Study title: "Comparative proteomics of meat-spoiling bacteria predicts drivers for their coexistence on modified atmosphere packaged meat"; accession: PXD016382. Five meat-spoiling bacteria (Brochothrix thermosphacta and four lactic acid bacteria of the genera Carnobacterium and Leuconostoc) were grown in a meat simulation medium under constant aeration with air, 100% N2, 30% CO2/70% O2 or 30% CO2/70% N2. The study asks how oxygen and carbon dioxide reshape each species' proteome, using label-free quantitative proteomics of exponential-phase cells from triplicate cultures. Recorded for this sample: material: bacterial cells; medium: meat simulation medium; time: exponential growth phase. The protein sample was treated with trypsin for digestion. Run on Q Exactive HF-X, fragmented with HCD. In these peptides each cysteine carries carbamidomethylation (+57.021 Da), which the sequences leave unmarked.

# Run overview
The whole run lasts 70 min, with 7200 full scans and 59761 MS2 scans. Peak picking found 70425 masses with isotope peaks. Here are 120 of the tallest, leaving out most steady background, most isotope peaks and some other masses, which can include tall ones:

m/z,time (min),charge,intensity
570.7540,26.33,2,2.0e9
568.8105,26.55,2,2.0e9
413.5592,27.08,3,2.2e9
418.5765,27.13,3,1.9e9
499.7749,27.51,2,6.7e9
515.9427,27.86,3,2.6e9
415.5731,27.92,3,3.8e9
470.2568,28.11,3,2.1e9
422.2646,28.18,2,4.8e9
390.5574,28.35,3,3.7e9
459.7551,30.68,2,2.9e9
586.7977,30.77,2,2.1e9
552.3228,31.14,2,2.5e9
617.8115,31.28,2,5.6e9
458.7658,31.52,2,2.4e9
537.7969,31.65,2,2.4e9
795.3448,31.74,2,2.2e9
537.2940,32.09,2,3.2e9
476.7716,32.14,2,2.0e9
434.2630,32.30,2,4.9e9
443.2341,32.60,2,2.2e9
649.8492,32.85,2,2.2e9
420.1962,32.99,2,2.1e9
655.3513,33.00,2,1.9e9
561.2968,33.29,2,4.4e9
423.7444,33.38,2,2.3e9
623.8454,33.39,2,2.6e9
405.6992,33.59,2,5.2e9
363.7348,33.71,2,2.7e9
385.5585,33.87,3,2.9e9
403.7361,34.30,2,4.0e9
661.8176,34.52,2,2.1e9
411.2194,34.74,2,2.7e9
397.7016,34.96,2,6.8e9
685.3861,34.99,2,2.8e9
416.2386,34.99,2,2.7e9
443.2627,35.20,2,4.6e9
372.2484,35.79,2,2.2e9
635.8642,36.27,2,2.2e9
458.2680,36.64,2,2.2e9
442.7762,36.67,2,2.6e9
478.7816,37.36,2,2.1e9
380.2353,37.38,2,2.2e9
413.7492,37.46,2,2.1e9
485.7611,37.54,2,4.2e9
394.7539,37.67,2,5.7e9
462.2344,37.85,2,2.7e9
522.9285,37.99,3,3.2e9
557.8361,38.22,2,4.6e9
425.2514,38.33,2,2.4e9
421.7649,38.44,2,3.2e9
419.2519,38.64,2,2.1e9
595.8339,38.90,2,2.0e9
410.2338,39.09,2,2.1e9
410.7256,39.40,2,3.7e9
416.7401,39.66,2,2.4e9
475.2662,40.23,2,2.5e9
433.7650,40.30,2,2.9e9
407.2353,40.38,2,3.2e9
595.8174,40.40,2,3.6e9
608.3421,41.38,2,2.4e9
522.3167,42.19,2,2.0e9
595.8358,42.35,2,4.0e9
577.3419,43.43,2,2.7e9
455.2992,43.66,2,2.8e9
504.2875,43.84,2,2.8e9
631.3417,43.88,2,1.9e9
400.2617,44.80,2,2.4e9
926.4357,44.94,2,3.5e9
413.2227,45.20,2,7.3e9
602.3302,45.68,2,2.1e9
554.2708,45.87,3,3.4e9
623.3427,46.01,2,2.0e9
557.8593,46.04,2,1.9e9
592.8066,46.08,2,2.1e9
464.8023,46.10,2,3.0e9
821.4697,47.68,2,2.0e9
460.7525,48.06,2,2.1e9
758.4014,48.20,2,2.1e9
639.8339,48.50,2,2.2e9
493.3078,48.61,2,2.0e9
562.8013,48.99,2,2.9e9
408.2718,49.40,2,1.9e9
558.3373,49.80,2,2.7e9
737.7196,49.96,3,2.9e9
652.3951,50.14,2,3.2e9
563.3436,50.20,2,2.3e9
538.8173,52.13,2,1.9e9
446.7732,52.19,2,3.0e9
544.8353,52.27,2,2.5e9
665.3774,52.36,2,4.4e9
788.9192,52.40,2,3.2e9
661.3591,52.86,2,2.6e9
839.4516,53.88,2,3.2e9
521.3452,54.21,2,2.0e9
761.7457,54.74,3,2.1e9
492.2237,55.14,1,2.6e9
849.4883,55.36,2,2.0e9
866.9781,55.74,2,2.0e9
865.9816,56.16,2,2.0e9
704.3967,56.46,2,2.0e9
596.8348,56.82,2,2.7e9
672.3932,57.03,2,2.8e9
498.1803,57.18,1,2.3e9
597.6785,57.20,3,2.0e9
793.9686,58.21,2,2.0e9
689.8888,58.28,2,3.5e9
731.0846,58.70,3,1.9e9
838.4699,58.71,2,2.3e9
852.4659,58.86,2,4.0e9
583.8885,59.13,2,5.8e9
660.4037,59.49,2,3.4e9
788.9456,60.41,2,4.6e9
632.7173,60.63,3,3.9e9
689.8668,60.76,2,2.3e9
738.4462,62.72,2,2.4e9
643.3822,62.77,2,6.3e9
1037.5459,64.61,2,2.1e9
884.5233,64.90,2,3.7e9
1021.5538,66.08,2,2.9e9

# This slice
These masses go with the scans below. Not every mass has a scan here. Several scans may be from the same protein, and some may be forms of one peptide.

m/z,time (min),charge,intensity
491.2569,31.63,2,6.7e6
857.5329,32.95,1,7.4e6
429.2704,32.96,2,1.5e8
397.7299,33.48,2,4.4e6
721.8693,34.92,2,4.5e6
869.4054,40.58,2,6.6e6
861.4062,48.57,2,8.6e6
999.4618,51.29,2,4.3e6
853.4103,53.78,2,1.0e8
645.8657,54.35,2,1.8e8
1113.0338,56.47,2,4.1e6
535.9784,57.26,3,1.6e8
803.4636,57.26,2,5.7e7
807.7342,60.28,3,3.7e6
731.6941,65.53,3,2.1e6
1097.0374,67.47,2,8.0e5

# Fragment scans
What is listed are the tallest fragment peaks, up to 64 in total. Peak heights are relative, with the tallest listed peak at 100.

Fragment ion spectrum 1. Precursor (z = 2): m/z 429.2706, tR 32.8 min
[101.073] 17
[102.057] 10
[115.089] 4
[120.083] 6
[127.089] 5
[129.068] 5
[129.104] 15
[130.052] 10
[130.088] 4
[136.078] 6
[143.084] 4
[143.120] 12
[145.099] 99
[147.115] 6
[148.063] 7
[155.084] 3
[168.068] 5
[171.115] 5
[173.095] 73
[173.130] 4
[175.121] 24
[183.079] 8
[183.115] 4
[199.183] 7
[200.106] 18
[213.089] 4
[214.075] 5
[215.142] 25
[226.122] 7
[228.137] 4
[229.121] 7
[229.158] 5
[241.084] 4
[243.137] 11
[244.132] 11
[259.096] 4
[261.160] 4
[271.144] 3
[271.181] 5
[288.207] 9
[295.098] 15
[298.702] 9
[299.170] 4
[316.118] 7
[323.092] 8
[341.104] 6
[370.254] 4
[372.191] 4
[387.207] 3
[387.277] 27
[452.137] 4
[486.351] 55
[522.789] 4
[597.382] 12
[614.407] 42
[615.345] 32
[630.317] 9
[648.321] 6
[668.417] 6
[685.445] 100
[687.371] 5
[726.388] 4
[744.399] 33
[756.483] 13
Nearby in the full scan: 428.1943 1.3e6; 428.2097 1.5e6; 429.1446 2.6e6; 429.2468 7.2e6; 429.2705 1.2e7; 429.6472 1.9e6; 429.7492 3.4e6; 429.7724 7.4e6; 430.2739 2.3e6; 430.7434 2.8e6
Ranked matches:
1. TAAQVVIR (near certain, 99%)
Marked peaks: Imm-Q (101.073), AA-CO internal (115.089), AA internal (143.084), a2 (145.099), b2-H2O (155.084), b2 (173.095), y1 (175.121), AQ internal (200.106), b3-H2O (226.122), QV internal (228.137), b3 (244.132), AAQ internal (271.144), y2-NH3 (271.181), y2 (288.207), y3-NH3 (370.254), b4 (372.191), y3 (387.277), y4 (486.351), y5-NH3 (597.382), y5 (614.407), y6-NH3 (668.417), y6 (685.445), y7 (756.483)

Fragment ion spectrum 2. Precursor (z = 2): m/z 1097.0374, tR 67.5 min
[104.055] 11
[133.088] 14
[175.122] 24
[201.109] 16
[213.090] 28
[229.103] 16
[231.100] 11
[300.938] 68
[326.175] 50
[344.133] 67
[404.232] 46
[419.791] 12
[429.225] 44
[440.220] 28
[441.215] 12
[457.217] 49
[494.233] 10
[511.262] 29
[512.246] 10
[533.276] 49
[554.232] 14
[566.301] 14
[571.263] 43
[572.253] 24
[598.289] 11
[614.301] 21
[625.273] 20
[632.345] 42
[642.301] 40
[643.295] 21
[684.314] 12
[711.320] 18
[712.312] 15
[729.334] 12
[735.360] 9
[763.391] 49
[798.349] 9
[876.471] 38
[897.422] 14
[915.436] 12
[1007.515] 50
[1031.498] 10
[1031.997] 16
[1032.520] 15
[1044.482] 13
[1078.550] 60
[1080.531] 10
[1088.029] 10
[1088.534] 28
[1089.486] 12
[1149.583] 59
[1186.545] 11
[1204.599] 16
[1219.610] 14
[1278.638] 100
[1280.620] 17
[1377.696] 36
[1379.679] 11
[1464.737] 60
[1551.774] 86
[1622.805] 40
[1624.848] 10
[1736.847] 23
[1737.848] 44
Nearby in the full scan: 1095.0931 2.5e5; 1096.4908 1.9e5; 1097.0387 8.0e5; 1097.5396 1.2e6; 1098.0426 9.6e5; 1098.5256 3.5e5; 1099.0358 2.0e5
Ranked matches:
1. MPDLNASSVEAAMLMVEGTAR (near certain, 99%)
Marked peaks: Imm-M (104.055), y1 (175.122), a2 (201.109), PD internal (213.090), b2 (229.103), PDL internal (326.175), b3 (344.133), y4 (404.232), a4 (429.225), PDLN internal (440.220), b4 (457.217), y5 (533.276), b5-NH3 (554.232), y11-H2O²⁺ (566.301), b5 (571.263), PDLNAS internal (598.289), a6 (614.301), b6-NH3 (625.273), y6 (632.345), b6 (642.301), b7-H2O (711.320), b7-NH3 (712.312), b7 (729.334), y7 (763.391), b8-H2O (798.349), y8 (876.471), b9-H2O (897.422), b9 (915.436), y9 (1007.515), b10 (1044.482), y10 (1078.550), parent-H2O²⁺ (1088.029), parent-NH3²⁺ (1088.534), y11 (1149.583), b12 (1186.545), y12 (1278.638), y13 (1377.696), y14 (1464.737), y15 (1551.774), y16 (1622.805), y17 (1736.847), y17 isotope (1737.848)

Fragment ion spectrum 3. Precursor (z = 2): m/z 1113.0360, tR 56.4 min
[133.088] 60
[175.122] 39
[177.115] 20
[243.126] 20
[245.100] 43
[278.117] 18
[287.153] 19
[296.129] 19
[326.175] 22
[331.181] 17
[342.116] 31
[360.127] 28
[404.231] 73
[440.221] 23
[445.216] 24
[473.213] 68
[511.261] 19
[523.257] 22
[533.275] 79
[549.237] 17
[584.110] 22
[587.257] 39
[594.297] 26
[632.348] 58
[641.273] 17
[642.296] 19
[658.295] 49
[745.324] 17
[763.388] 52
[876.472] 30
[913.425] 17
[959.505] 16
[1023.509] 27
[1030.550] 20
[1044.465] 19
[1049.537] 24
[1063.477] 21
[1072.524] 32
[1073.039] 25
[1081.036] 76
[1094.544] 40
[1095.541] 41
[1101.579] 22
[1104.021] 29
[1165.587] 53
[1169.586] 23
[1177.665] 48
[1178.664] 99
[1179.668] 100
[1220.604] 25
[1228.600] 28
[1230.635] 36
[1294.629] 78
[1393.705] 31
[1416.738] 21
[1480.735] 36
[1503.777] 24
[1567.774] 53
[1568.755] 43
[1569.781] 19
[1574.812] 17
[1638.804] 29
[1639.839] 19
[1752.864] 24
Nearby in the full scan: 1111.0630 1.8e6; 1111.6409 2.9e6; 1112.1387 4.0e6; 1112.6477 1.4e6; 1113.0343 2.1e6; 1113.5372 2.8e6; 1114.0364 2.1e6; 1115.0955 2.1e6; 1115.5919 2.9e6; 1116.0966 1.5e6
Compared with scan 2, this peptide measures about 32.00 Da heavier. Shared peaks include that scan's y1, y4, y5, y6, y7 and y8.
Ranked matches:
1. M[Oxidation]PDLNASSVEAAM[Oxidation]LMVEGTAR (near certain, 99%)
Marked peaks: y1 (175.122), b2 (245.100), b3-CH4SO (296.129), PDL internal (326.175), b3-H2O (342.116), b3 (360.127), y4 (404.231), PDLN internal (440.221), a4 (445.216), b4 (473.213), PDLNA internal (511.261), b5-CH4SO (523.257), y5 (533.275), b5 (587.257), b6-CH4SO (594.297), y6 (632.348), b6-NH3 (641.273), b6 (658.295), b7 (745.324), y7 (763.388), y8 (876.472), b9-H2O (913.425), y9-CH4SO (959.505), y9 (1023.509), y10-CH4SO (1030.550), parent-CH4SO²⁺ (1081.036), y10 (1094.544), y10 isotope (1095.541), parent-H2O²⁺ (1104.021), y11 (1165.587), y12-CH4SO (1230.635), y12 (1294.629), y13 (1393.705), y14-CH4SO (1416.738), y14 (1480.735), y15-CH4SO (1503.777), y15 (1567.774), y16-CH4SO (1574.812), y16 (1638.804), y17 (1752.864)

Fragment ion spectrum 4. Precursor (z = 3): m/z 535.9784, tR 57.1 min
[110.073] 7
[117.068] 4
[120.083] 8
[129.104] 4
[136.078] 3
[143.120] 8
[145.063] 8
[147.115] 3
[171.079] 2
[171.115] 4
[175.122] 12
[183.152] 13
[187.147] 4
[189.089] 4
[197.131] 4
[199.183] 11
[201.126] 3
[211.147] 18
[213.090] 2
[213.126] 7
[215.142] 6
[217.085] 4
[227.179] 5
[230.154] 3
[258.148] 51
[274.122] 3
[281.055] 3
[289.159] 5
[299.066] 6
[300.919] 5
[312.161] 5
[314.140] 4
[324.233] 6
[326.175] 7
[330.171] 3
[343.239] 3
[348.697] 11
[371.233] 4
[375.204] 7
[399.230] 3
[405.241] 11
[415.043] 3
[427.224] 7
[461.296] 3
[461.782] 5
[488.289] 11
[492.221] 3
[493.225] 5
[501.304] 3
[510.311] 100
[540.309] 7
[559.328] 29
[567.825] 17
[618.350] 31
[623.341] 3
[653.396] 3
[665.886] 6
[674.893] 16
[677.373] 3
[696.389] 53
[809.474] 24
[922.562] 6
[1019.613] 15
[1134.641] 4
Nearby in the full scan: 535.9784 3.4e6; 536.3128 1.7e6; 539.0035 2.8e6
Ranked matches:
1. SGLLTDPLLHAIAER (near certain, 99%)
Marked peaks: Imm-H (110.073), a2 (117.068), GL-CO internal (143.120), b2 (145.063), GL internal (171.115), y1 (175.122), PL-CO internal (183.152), LT-CO internal (187.147), TD-CO internal (189.089), LT-H2O internal (197.131), LL-CO internal (199.183), PL internal (211.147), DP internal (213.090), LT internal (215.142), TD internal (217.085), LL internal (227.179), a3 (230.154), b3 (258.148), LTD-H2O internal (312.161), TDP internal (314.140), PLL internal (324.233), DPL internal (326.175), LTD internal (330.171), a4 (343.239), y6²⁺ (348.697), b4 (371.233), y3 (375.204), y7²⁺ (405.241), LTDP internal (427.224), PLLH internal (461.296), y8²⁺ (461.782), y4 (488.289), y9-H2O²⁺ (501.304), y9²⁺ (510.311), y5 (559.328), y10²⁺ (567.825), y11²⁺ (618.350), y12-H2O²⁺ (665.886), y12²⁺ (674.893), y6 (696.389), y7 (809.474), y8 (922.562), y9 (1019.613), y10 (1134.641)

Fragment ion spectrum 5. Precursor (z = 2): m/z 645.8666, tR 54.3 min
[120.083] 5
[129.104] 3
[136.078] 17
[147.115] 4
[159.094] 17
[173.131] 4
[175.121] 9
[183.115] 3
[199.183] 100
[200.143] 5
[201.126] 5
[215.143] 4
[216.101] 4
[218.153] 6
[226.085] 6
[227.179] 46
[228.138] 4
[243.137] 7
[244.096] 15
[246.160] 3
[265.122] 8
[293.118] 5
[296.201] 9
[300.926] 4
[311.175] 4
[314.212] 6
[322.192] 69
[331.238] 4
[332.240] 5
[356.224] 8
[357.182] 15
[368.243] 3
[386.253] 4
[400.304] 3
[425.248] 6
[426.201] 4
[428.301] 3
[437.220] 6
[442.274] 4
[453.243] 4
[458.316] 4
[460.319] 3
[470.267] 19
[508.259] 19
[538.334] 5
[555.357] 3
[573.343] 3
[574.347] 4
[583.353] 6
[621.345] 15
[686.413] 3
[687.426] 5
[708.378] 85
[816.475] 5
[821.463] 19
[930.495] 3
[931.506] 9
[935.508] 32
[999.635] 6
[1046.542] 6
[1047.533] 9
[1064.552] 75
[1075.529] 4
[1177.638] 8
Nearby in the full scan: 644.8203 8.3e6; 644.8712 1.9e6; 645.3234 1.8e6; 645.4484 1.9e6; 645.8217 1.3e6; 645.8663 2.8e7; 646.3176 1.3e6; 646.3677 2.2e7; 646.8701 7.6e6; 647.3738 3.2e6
Ranked matches:
1. IIENISIADFR (near certain, 99%)
Marked peaks: Imm-F (120.083), IS-CO internal (173.131), y1 (175.121), IS-H2O internal (183.115), a2 (199.183), NI-CO internal (200.143), IS internal (201.126), IE-CO internal (215.143), EN-CO internal (216.101), EN-H2O internal (226.085), b2 (227.179), NI internal (228.138), IE internal (243.137), EN internal (244.096), ISI-H2O internal (296.201), y5²⁺ (311.175), ISI internal (314.212), y2 (322.192), b3 (356.224), IEN internal (357.182), y3 (437.220), a4 (442.274), b4-NH3 (453.243), b4 (470.267), y4 (508.259), a5 (555.357), b5 (583.353), y5 (621.345), y6 (708.378), y7 (821.463), y8 (935.508), y9-H2O (1046.542), y9-NH3 (1047.533), y9 (1064.552), y10 (1177.638)

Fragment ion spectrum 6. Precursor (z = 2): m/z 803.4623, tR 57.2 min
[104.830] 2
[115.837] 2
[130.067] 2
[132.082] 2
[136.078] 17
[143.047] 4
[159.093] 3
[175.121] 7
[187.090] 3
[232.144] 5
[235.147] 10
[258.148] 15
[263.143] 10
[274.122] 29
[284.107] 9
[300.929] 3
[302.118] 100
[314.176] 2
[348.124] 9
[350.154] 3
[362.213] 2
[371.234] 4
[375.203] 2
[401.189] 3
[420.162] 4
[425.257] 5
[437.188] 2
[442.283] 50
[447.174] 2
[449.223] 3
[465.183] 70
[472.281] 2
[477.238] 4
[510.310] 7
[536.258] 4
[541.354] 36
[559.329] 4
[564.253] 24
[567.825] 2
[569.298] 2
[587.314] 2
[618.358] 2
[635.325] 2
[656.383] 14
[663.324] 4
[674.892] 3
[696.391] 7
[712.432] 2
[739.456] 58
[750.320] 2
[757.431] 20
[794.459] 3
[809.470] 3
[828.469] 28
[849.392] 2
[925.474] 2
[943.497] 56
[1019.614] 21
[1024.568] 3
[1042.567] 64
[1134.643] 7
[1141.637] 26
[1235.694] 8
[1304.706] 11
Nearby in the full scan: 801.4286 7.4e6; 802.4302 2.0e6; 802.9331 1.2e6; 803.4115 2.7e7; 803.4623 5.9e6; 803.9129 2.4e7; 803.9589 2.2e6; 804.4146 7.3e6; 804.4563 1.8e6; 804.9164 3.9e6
The same neutral mass as scan 4, at another charge and at about the same time. Recurring here: scan 4's y5, y6, y7, y9, y9²⁺, y10, y10²⁺ and y12²⁺.
Ranked matches:
1. SGLLTDPLLHAIAER (very likely, 90%)
Marked peaks: y1 (175.121), b3 (258.148), b4 (371.234), y3 (375.203), b5 (472.281), y9²⁺ (510.310), y5 (559.329), y10²⁺ (567.825), b6-H2O (569.298), b6 (587.314), y12²⁺ (674.892), y6 (696.391), parent-H2O²⁺ (794.459), y7 (809.470), y9 (1019.614), y10 (1134.643), y11 (1235.694)
Probably mixed in: DWYVVDATDVPLGR (2+, m/z 803.41): y2 (232.144), b2 (302.118), y4 (442.283), b3 (465.183), y5 (541.354), b4 (564.253), y6 (656.383), b5 (663.324), y7 (757.431), y8 (828.469), b7 (849.392), y9 (943.497), y10 (1042.567), y11 (1141.637), y12 (1304.706)

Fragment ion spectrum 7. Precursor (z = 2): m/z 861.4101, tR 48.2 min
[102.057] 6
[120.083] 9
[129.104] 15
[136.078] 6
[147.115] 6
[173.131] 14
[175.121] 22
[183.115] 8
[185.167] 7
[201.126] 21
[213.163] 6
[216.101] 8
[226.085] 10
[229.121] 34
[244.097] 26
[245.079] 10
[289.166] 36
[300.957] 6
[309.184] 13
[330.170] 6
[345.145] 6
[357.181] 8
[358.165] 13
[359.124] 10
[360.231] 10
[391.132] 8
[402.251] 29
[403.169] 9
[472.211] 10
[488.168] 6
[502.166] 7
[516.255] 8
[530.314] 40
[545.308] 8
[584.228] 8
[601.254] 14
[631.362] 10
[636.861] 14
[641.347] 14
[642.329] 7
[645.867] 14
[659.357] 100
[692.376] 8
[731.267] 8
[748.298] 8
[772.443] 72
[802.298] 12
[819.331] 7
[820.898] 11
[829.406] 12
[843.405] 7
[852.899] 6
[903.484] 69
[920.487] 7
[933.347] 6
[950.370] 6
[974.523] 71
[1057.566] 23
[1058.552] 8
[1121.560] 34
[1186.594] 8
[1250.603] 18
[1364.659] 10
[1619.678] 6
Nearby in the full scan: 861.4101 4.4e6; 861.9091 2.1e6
Ranked matches:
1. LDENEM[Oxidation]AMIEQLNR (near certain, 99%)
Marked peaks: Imm-E (102.057), y1 (175.121), a2 (201.126), EN-CO internal (216.101), EN-H2O internal (226.085), b2 (229.121), EN internal (244.097), DE internal (245.079), y2 (289.166), a3 (330.170), b3 (358.165), DEN internal (359.124), NEM[Oxidation] internal (391.132), y3 (402.251), b4 (472.211), DENE internal (488.168), y4 (530.314), b5-NH3 (584.228), b5 (601.254), y5-H2O (641.347), y5-NH3 (642.329), y5 (659.357), b6-NH3 (731.267), b6 (748.298), y6 (772.443), b7-NH3 (802.298), b7 (819.331), parent-CH4SO²⁺ (829.406), parent-NH3²⁺ (852.899), y7 (903.484), b8-NH3 (933.347), b8 (950.370), y8 (974.523), y9-CH4SO (1057.566), y9 (1121.560), y10 (1250.603), y11 (1364.659)

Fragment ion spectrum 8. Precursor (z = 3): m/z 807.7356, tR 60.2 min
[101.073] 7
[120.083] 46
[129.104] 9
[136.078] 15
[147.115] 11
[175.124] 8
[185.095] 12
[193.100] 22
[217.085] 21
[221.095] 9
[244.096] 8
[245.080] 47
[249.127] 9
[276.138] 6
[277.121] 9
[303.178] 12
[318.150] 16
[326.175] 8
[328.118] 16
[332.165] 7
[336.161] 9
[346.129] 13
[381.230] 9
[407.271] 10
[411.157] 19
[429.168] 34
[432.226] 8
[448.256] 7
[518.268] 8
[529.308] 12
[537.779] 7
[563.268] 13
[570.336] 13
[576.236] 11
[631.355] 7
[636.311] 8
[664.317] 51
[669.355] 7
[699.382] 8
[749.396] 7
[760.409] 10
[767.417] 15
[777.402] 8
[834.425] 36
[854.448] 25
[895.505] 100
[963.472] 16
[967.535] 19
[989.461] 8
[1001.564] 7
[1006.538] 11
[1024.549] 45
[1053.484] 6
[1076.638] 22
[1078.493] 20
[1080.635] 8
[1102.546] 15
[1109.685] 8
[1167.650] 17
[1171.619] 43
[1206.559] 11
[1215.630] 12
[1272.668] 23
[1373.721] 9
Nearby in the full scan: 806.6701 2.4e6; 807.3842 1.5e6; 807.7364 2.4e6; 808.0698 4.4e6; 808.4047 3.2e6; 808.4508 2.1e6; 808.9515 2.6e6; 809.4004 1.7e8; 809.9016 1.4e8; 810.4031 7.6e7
Ranked matches:
1. GYFQDIHQLLQDEGITMEQR (near certain, 99%)
Marked peaks: Imm-Q (101.073), Imm-F (120.083), Imm-Y (136.078), y1 (175.124), a2 (193.100), b2 (221.095), y2 (303.178), y3 (432.226), y4 (563.268), y5 (664.317), y6 (777.402), y7 (834.425), y8 (963.472), b8 (989.461), y9 (1078.493), b9 (1102.546), y10 (1206.559), b10 (1215.630)
Probably mixed in: STFLSLISGLDTPHK (2+, m/z 808.45): y1 (147.115), b3 (336.161), y3 (381.230), y7 (767.417), y8 (854.448), y9 (967.535), y11 (1167.650)

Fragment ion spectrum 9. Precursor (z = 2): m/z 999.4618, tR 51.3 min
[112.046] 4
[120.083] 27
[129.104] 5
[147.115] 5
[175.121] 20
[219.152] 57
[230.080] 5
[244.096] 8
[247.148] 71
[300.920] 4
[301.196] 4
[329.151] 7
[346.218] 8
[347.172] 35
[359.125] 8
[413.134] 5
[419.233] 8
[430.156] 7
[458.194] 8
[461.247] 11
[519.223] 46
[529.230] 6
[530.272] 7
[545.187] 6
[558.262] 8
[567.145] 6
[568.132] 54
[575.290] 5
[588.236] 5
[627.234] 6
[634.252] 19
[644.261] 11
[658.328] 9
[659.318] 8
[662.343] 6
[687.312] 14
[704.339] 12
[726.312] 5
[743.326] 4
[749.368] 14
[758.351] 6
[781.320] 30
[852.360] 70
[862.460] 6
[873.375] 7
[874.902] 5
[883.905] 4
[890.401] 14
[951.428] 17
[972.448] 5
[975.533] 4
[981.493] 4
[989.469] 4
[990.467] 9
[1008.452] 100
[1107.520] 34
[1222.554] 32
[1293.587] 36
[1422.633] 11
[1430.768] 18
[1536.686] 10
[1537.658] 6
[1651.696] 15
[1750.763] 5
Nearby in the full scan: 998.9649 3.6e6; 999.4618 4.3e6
Ranked matches: none found

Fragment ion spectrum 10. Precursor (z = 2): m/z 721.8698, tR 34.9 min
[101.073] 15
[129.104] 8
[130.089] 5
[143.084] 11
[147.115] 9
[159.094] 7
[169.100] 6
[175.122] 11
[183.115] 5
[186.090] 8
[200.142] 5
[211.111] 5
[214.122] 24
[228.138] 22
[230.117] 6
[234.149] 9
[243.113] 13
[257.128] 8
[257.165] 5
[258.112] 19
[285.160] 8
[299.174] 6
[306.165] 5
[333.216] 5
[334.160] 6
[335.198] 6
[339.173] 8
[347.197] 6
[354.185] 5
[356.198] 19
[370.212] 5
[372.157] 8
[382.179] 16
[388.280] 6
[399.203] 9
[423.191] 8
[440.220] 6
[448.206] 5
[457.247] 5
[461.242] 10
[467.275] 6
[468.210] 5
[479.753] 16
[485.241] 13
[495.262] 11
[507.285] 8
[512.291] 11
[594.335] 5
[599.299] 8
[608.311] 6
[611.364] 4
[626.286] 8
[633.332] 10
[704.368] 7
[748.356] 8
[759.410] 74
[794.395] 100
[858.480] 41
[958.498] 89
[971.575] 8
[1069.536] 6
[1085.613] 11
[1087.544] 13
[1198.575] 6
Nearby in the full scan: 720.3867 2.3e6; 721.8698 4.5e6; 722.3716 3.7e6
Ranked matches:
1. LNQEPLDNADVSK (near certain, 99%)
Marked peaks: Imm-Q (101.073), y1-H2O (129.104), y1-NH3 (130.089), y1 (147.115), a2 (200.142), b2-NH3 (211.111), b2 (228.138), y2 (234.149), y3 (333.216), b3-NH3 (339.173), b3 (356.198), NQE internal (372.157), PLDN internal (440.220), a4 (457.247), y9²⁺ (479.753), b4 (485.241), y11-H2O²⁺ (599.299), y11²⁺ (608.311), PLDNAD internal (626.286), y6 (633.332), y7 (748.356), y9 (958.498), y10-H2O (1069.536), y10 (1087.544), y11-NH3 (1198.575)

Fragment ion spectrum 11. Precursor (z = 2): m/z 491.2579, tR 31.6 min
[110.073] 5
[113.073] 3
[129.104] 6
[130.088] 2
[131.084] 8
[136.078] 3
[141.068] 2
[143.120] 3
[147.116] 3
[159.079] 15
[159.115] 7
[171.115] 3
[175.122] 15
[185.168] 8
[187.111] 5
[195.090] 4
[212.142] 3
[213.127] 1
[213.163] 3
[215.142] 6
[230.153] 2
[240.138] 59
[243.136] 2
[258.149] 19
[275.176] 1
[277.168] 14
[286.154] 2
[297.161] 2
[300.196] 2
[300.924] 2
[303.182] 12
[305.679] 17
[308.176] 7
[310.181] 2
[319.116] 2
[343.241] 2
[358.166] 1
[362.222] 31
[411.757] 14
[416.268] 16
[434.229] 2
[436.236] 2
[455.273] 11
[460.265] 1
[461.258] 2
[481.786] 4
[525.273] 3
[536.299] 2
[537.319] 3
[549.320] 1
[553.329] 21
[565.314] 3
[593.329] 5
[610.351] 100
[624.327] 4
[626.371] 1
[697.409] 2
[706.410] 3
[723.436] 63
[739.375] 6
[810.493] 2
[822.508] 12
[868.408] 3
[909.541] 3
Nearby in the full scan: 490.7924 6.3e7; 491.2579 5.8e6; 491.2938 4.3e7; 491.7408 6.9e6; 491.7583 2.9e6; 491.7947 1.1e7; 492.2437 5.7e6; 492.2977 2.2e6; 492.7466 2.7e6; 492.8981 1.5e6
Ranked matches:
1. LEDVSQYK (very likely, 90%)
Marked peaks: y1-H2O (129.104), y1-NH3 (130.088), Imm-Y (136.078), y1 (147.116), a2 (215.142), b2 (243.136), y2 (310.181), b3 (358.166), y4 (525.273), y5 (624.327), y6 (739.375), y7 (868.408)
Probably mixed in: ASVLGHIQR (2+, m/z 490.79): b2 (159.079), y1 (175.122), b3 (258.149), y2 (303.182), y3 (416.268), y4 (553.329), b6 (565.314), y5 (610.351), y6 (723.436), y7 (822.508), y8 (909.541)

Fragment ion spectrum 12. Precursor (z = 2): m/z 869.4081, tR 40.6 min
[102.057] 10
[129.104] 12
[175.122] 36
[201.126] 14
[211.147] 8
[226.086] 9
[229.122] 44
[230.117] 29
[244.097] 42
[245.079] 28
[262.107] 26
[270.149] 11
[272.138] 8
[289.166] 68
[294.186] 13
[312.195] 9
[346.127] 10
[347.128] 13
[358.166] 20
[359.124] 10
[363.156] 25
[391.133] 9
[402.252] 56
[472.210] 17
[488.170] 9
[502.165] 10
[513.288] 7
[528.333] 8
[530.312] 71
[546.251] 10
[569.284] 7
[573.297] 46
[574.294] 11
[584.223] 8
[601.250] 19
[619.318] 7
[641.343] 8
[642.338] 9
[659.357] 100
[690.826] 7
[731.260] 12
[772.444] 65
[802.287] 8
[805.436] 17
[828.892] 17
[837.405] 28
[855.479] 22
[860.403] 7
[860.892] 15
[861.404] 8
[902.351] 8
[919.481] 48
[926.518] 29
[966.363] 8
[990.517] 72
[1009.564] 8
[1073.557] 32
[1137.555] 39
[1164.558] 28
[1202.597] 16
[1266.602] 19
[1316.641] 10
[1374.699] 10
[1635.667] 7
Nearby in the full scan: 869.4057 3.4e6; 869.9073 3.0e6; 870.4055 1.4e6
Against scan 7, the neutral mass is about 16.00 Da heavier. The peaks in common include that scan's b4, b5, y1, y2, y3, y4, y5 and y6. Shifted by that mass: that scan's b8 to 966.363, y7 to 919.481, y8 to 990.517, y9 to 1137.555, y10 to 1266.602.
Ranked matches:
1. LDENEM[Oxidation]AM[Oxidation]IEQLNR (near certain, 99%)
Marked peaks: Imm-E (102.057), y1 (175.122), a2 (201.126), EN-H2O internal (226.086), b2 (229.122), EN internal (244.097), DE internal (245.079), y2-NH3 (272.138), y2 (289.166), b3 (358.166), DEN internal (359.124), NEM[Oxidation] internal (391.133), y3 (402.252), b4 (472.210), DENE internal (488.170), y4-NH3 (513.288), y4 (530.312), y9²⁺ (569.284), b5-NH3 (584.223), b5 (601.250), y5-H2O (641.343), y5 (659.357), y11²⁺ (690.826), b6-NH3 (731.260), y6 (772.444), parent-CH4SO²⁺ (837.405), y7-CH4SO (855.479), parent-H2O²⁺ (860.403), parent-NH3²⁺ (860.892), y7 (919.481), y8-CH4SO (926.518), b8 (966.363), y8 (990.517), y9-CH4SO (1073.557), y9 (1137.555), y10-CH4SO (1202.597), y10 (1266.602), y11-CH4SO (1316.641)

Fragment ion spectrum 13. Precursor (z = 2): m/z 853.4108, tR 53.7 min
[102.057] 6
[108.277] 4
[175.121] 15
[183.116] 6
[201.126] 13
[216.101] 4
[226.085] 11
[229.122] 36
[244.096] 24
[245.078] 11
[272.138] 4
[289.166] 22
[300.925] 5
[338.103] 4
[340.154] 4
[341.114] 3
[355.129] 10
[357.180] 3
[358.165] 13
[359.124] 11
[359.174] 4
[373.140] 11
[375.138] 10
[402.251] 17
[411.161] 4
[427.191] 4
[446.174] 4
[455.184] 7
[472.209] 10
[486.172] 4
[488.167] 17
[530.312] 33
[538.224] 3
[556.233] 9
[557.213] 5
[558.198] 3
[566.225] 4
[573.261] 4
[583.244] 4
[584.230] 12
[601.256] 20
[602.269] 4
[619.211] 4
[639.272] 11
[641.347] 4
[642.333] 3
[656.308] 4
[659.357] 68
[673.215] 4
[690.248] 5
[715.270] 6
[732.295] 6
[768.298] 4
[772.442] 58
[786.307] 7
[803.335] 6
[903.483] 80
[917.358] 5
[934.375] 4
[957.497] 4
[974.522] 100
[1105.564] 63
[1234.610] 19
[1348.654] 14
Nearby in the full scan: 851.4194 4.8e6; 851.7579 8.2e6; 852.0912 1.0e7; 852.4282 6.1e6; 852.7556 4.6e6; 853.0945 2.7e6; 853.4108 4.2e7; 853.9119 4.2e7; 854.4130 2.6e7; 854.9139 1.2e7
Relative to scan 7, the neutral mass is about 16.00 Da lighter. The peaks in common include scan 7's y1, y2, y3, y4, y5, y6, y7 and y8. Shifted by that mass: that scan's b6 to 732.295, b7 to 803.335, b8 to 934.375, y9 to 1105.564, y10 to 1234.610.
Ranked matches:
1. LDENEMAMIEQLNR (near certain, 99%)
Marked peaks: Imm-E (102.057), y1 (175.121), a2 (201.126), EN-CO internal (216.101), EN-H2O internal (226.085), b2 (229.122), EN internal (244.096), DE internal (245.078), y2-NH3 (272.138), y2 (289.166), b3-H2O (340.154), DEN-H2O internal (341.114), ENE-H2O internal (355.129), b3 (358.165), DEN internal (359.124), ENE internal (373.140), NEM internal (375.138), y3 (402.251), NEMA internal (446.174), b4-NH3 (455.184), b4 (472.209), DENE internal (488.167), y4 (530.312), a5 (573.261), b5-H2O (583.244), b5-NH3 (584.230), b5 (601.256), y5-H2O (641.347), y5-NH3 (642.333), y5 (659.357), b6-NH3 (715.270), b6 (732.295), y6 (772.442), b7-NH3 (786.307), b7 (803.335), y7 (903.483), b8-NH3 (917.358), b8 (934.375), y8-NH3 (957.497), y8 (974.522), y9 (1105.564), y10 (1234.610), y11 (1348.654)

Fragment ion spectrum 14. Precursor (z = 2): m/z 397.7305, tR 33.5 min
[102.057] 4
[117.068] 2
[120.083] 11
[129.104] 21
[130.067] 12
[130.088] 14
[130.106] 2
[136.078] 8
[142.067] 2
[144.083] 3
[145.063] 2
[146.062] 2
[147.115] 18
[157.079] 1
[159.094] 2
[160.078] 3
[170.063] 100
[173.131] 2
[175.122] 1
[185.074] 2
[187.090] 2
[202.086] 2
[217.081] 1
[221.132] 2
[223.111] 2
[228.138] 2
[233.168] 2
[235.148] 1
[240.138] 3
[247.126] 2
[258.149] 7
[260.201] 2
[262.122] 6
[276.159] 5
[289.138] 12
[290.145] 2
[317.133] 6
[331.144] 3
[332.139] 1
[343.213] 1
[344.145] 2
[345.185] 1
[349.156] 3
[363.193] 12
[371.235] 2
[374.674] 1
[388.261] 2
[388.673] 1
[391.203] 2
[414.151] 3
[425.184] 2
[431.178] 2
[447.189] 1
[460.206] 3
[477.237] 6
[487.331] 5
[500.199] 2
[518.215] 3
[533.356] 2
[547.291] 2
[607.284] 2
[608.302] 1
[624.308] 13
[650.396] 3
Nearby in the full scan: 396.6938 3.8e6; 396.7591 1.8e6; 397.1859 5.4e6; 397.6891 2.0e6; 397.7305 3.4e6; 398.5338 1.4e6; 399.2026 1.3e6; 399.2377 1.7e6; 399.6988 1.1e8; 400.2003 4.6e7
Ranked matches:
1. GSYVQLK (near certain, 99%)
Marked peaks: a2 (117.068), y1-H2O (129.104), y1-NH3 (130.088), y1-H2O isotope (130.106), Imm-Y (136.078), b2 (145.063), y1 (147.115), y2 (260.201), y3-NH3 (371.235), y3 (388.261), y4 (487.331), y5 (650.396)

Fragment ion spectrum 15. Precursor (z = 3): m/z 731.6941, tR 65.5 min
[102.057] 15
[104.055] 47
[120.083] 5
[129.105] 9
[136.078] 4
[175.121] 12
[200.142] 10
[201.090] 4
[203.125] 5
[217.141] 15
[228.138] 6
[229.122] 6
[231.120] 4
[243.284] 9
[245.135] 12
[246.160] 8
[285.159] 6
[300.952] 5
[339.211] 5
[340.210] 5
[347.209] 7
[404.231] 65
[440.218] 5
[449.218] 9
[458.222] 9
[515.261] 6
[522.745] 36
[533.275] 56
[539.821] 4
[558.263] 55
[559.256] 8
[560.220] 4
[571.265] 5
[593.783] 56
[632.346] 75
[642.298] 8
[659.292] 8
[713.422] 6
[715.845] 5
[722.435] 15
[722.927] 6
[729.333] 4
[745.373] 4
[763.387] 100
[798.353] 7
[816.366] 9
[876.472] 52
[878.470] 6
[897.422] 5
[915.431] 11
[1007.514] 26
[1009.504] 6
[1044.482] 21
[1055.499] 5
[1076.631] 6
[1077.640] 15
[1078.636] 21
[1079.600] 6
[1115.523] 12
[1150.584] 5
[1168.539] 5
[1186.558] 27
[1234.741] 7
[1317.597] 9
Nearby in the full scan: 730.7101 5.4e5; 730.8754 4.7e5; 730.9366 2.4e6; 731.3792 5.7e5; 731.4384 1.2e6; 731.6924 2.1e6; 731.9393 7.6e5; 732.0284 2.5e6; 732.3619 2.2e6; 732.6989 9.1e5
The same neutral mass as scan 2, in a different charge state, but 2 min earlier. Shared peaks include that scan's b12, y1, y4, y5, y6, y7, y8 and y9.
Ranked matches:
1. MPDLNASSVEAAMLMVEGTAR (very likely, 90%)
2. PMDLNASSVEAAMLMVEGTAR (long shot, 5%)
Marked peaks under the best match: Imm-E (102.057), Imm-M (104.055), y1 (175.121), LN-CO internal (200.142), EA internal (201.090), MV-CO internal (203.125), ML-CO internal (217.141), LN internal (228.138), DL internal (229.122), MV internal (231.120), ML internal (245.135), y2 (246.160), y3 (347.209), y4 (404.231), PDLN internal (440.218), y5-H2O (515.261), y5 (533.275), b5 (571.265), y6 (632.346), b6 (642.298), b7 (729.333), y7-H2O (745.373), y7 (763.387), b8-H2O (798.353), b8 (816.366), y8 (876.472), b9-H2O (897.422), b9 (915.431), y9 (1007.514), b10 (1044.482), b11 (1115.523), b12-H2O (1168.539), b12 (1186.558), b13 (1317.597)

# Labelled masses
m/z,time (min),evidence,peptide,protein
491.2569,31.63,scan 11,LEDVSQYK,Uncharacterized protein (A0A1D2LTS1)
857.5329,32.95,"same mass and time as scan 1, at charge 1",TAAQVVIR,ytbE
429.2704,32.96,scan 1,TAAQVVIR,ytbE
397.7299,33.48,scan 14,GSYVQLK,Uncharacterized protein (A0A1D2LTS1)
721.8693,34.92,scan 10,LNQEPLDNADVSK,Uncharacterized protein (A0A1D2LTS1)
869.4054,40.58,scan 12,LDENEM[Oxidation]AM[Oxidation]IEQLNR,ytbE
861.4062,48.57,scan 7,LDENEM[Oxidation]AMIEQLNR,ytbE
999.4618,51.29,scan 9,not assigned,-
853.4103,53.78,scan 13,LDENEMAMIEQLNR,ytbE
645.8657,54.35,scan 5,IIENISIADFR,ytbE
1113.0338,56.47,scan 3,M[Oxidation]PDLNASSVEAAM[Oxidation]LMVEGTAR,rplK
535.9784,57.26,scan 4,SGLLTDPLLHAIAER,ytbE
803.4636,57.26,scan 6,SGLLTDPLLHAIAER,ytbE
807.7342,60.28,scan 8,GYFQDIHQLLQDEGITMEQR,Uncharacterized protein (A0A1D2LTS1)
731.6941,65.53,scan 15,MPDLNASSVEAAMLMVEGTAR,rplK
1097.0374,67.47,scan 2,MPDLNASSVEAAMLMVEGTAR,rplK

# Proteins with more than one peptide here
- Scans 1, 4, 5, 6, 7, 12 and 13: 4 peptides of Aldo/keto reductase (ytbE, A0A1D2LK16). These scans cover residues 193-207, 211-218 and 237-261 of its 275 residues.
- Scans 8, 10, 11 and 14: 4 peptides of Uncharacterized protein (CNY62_01320, A0A1D2LTS1). These scans cover residues 132-158, 168-175 and 256-268 of its 286 residues.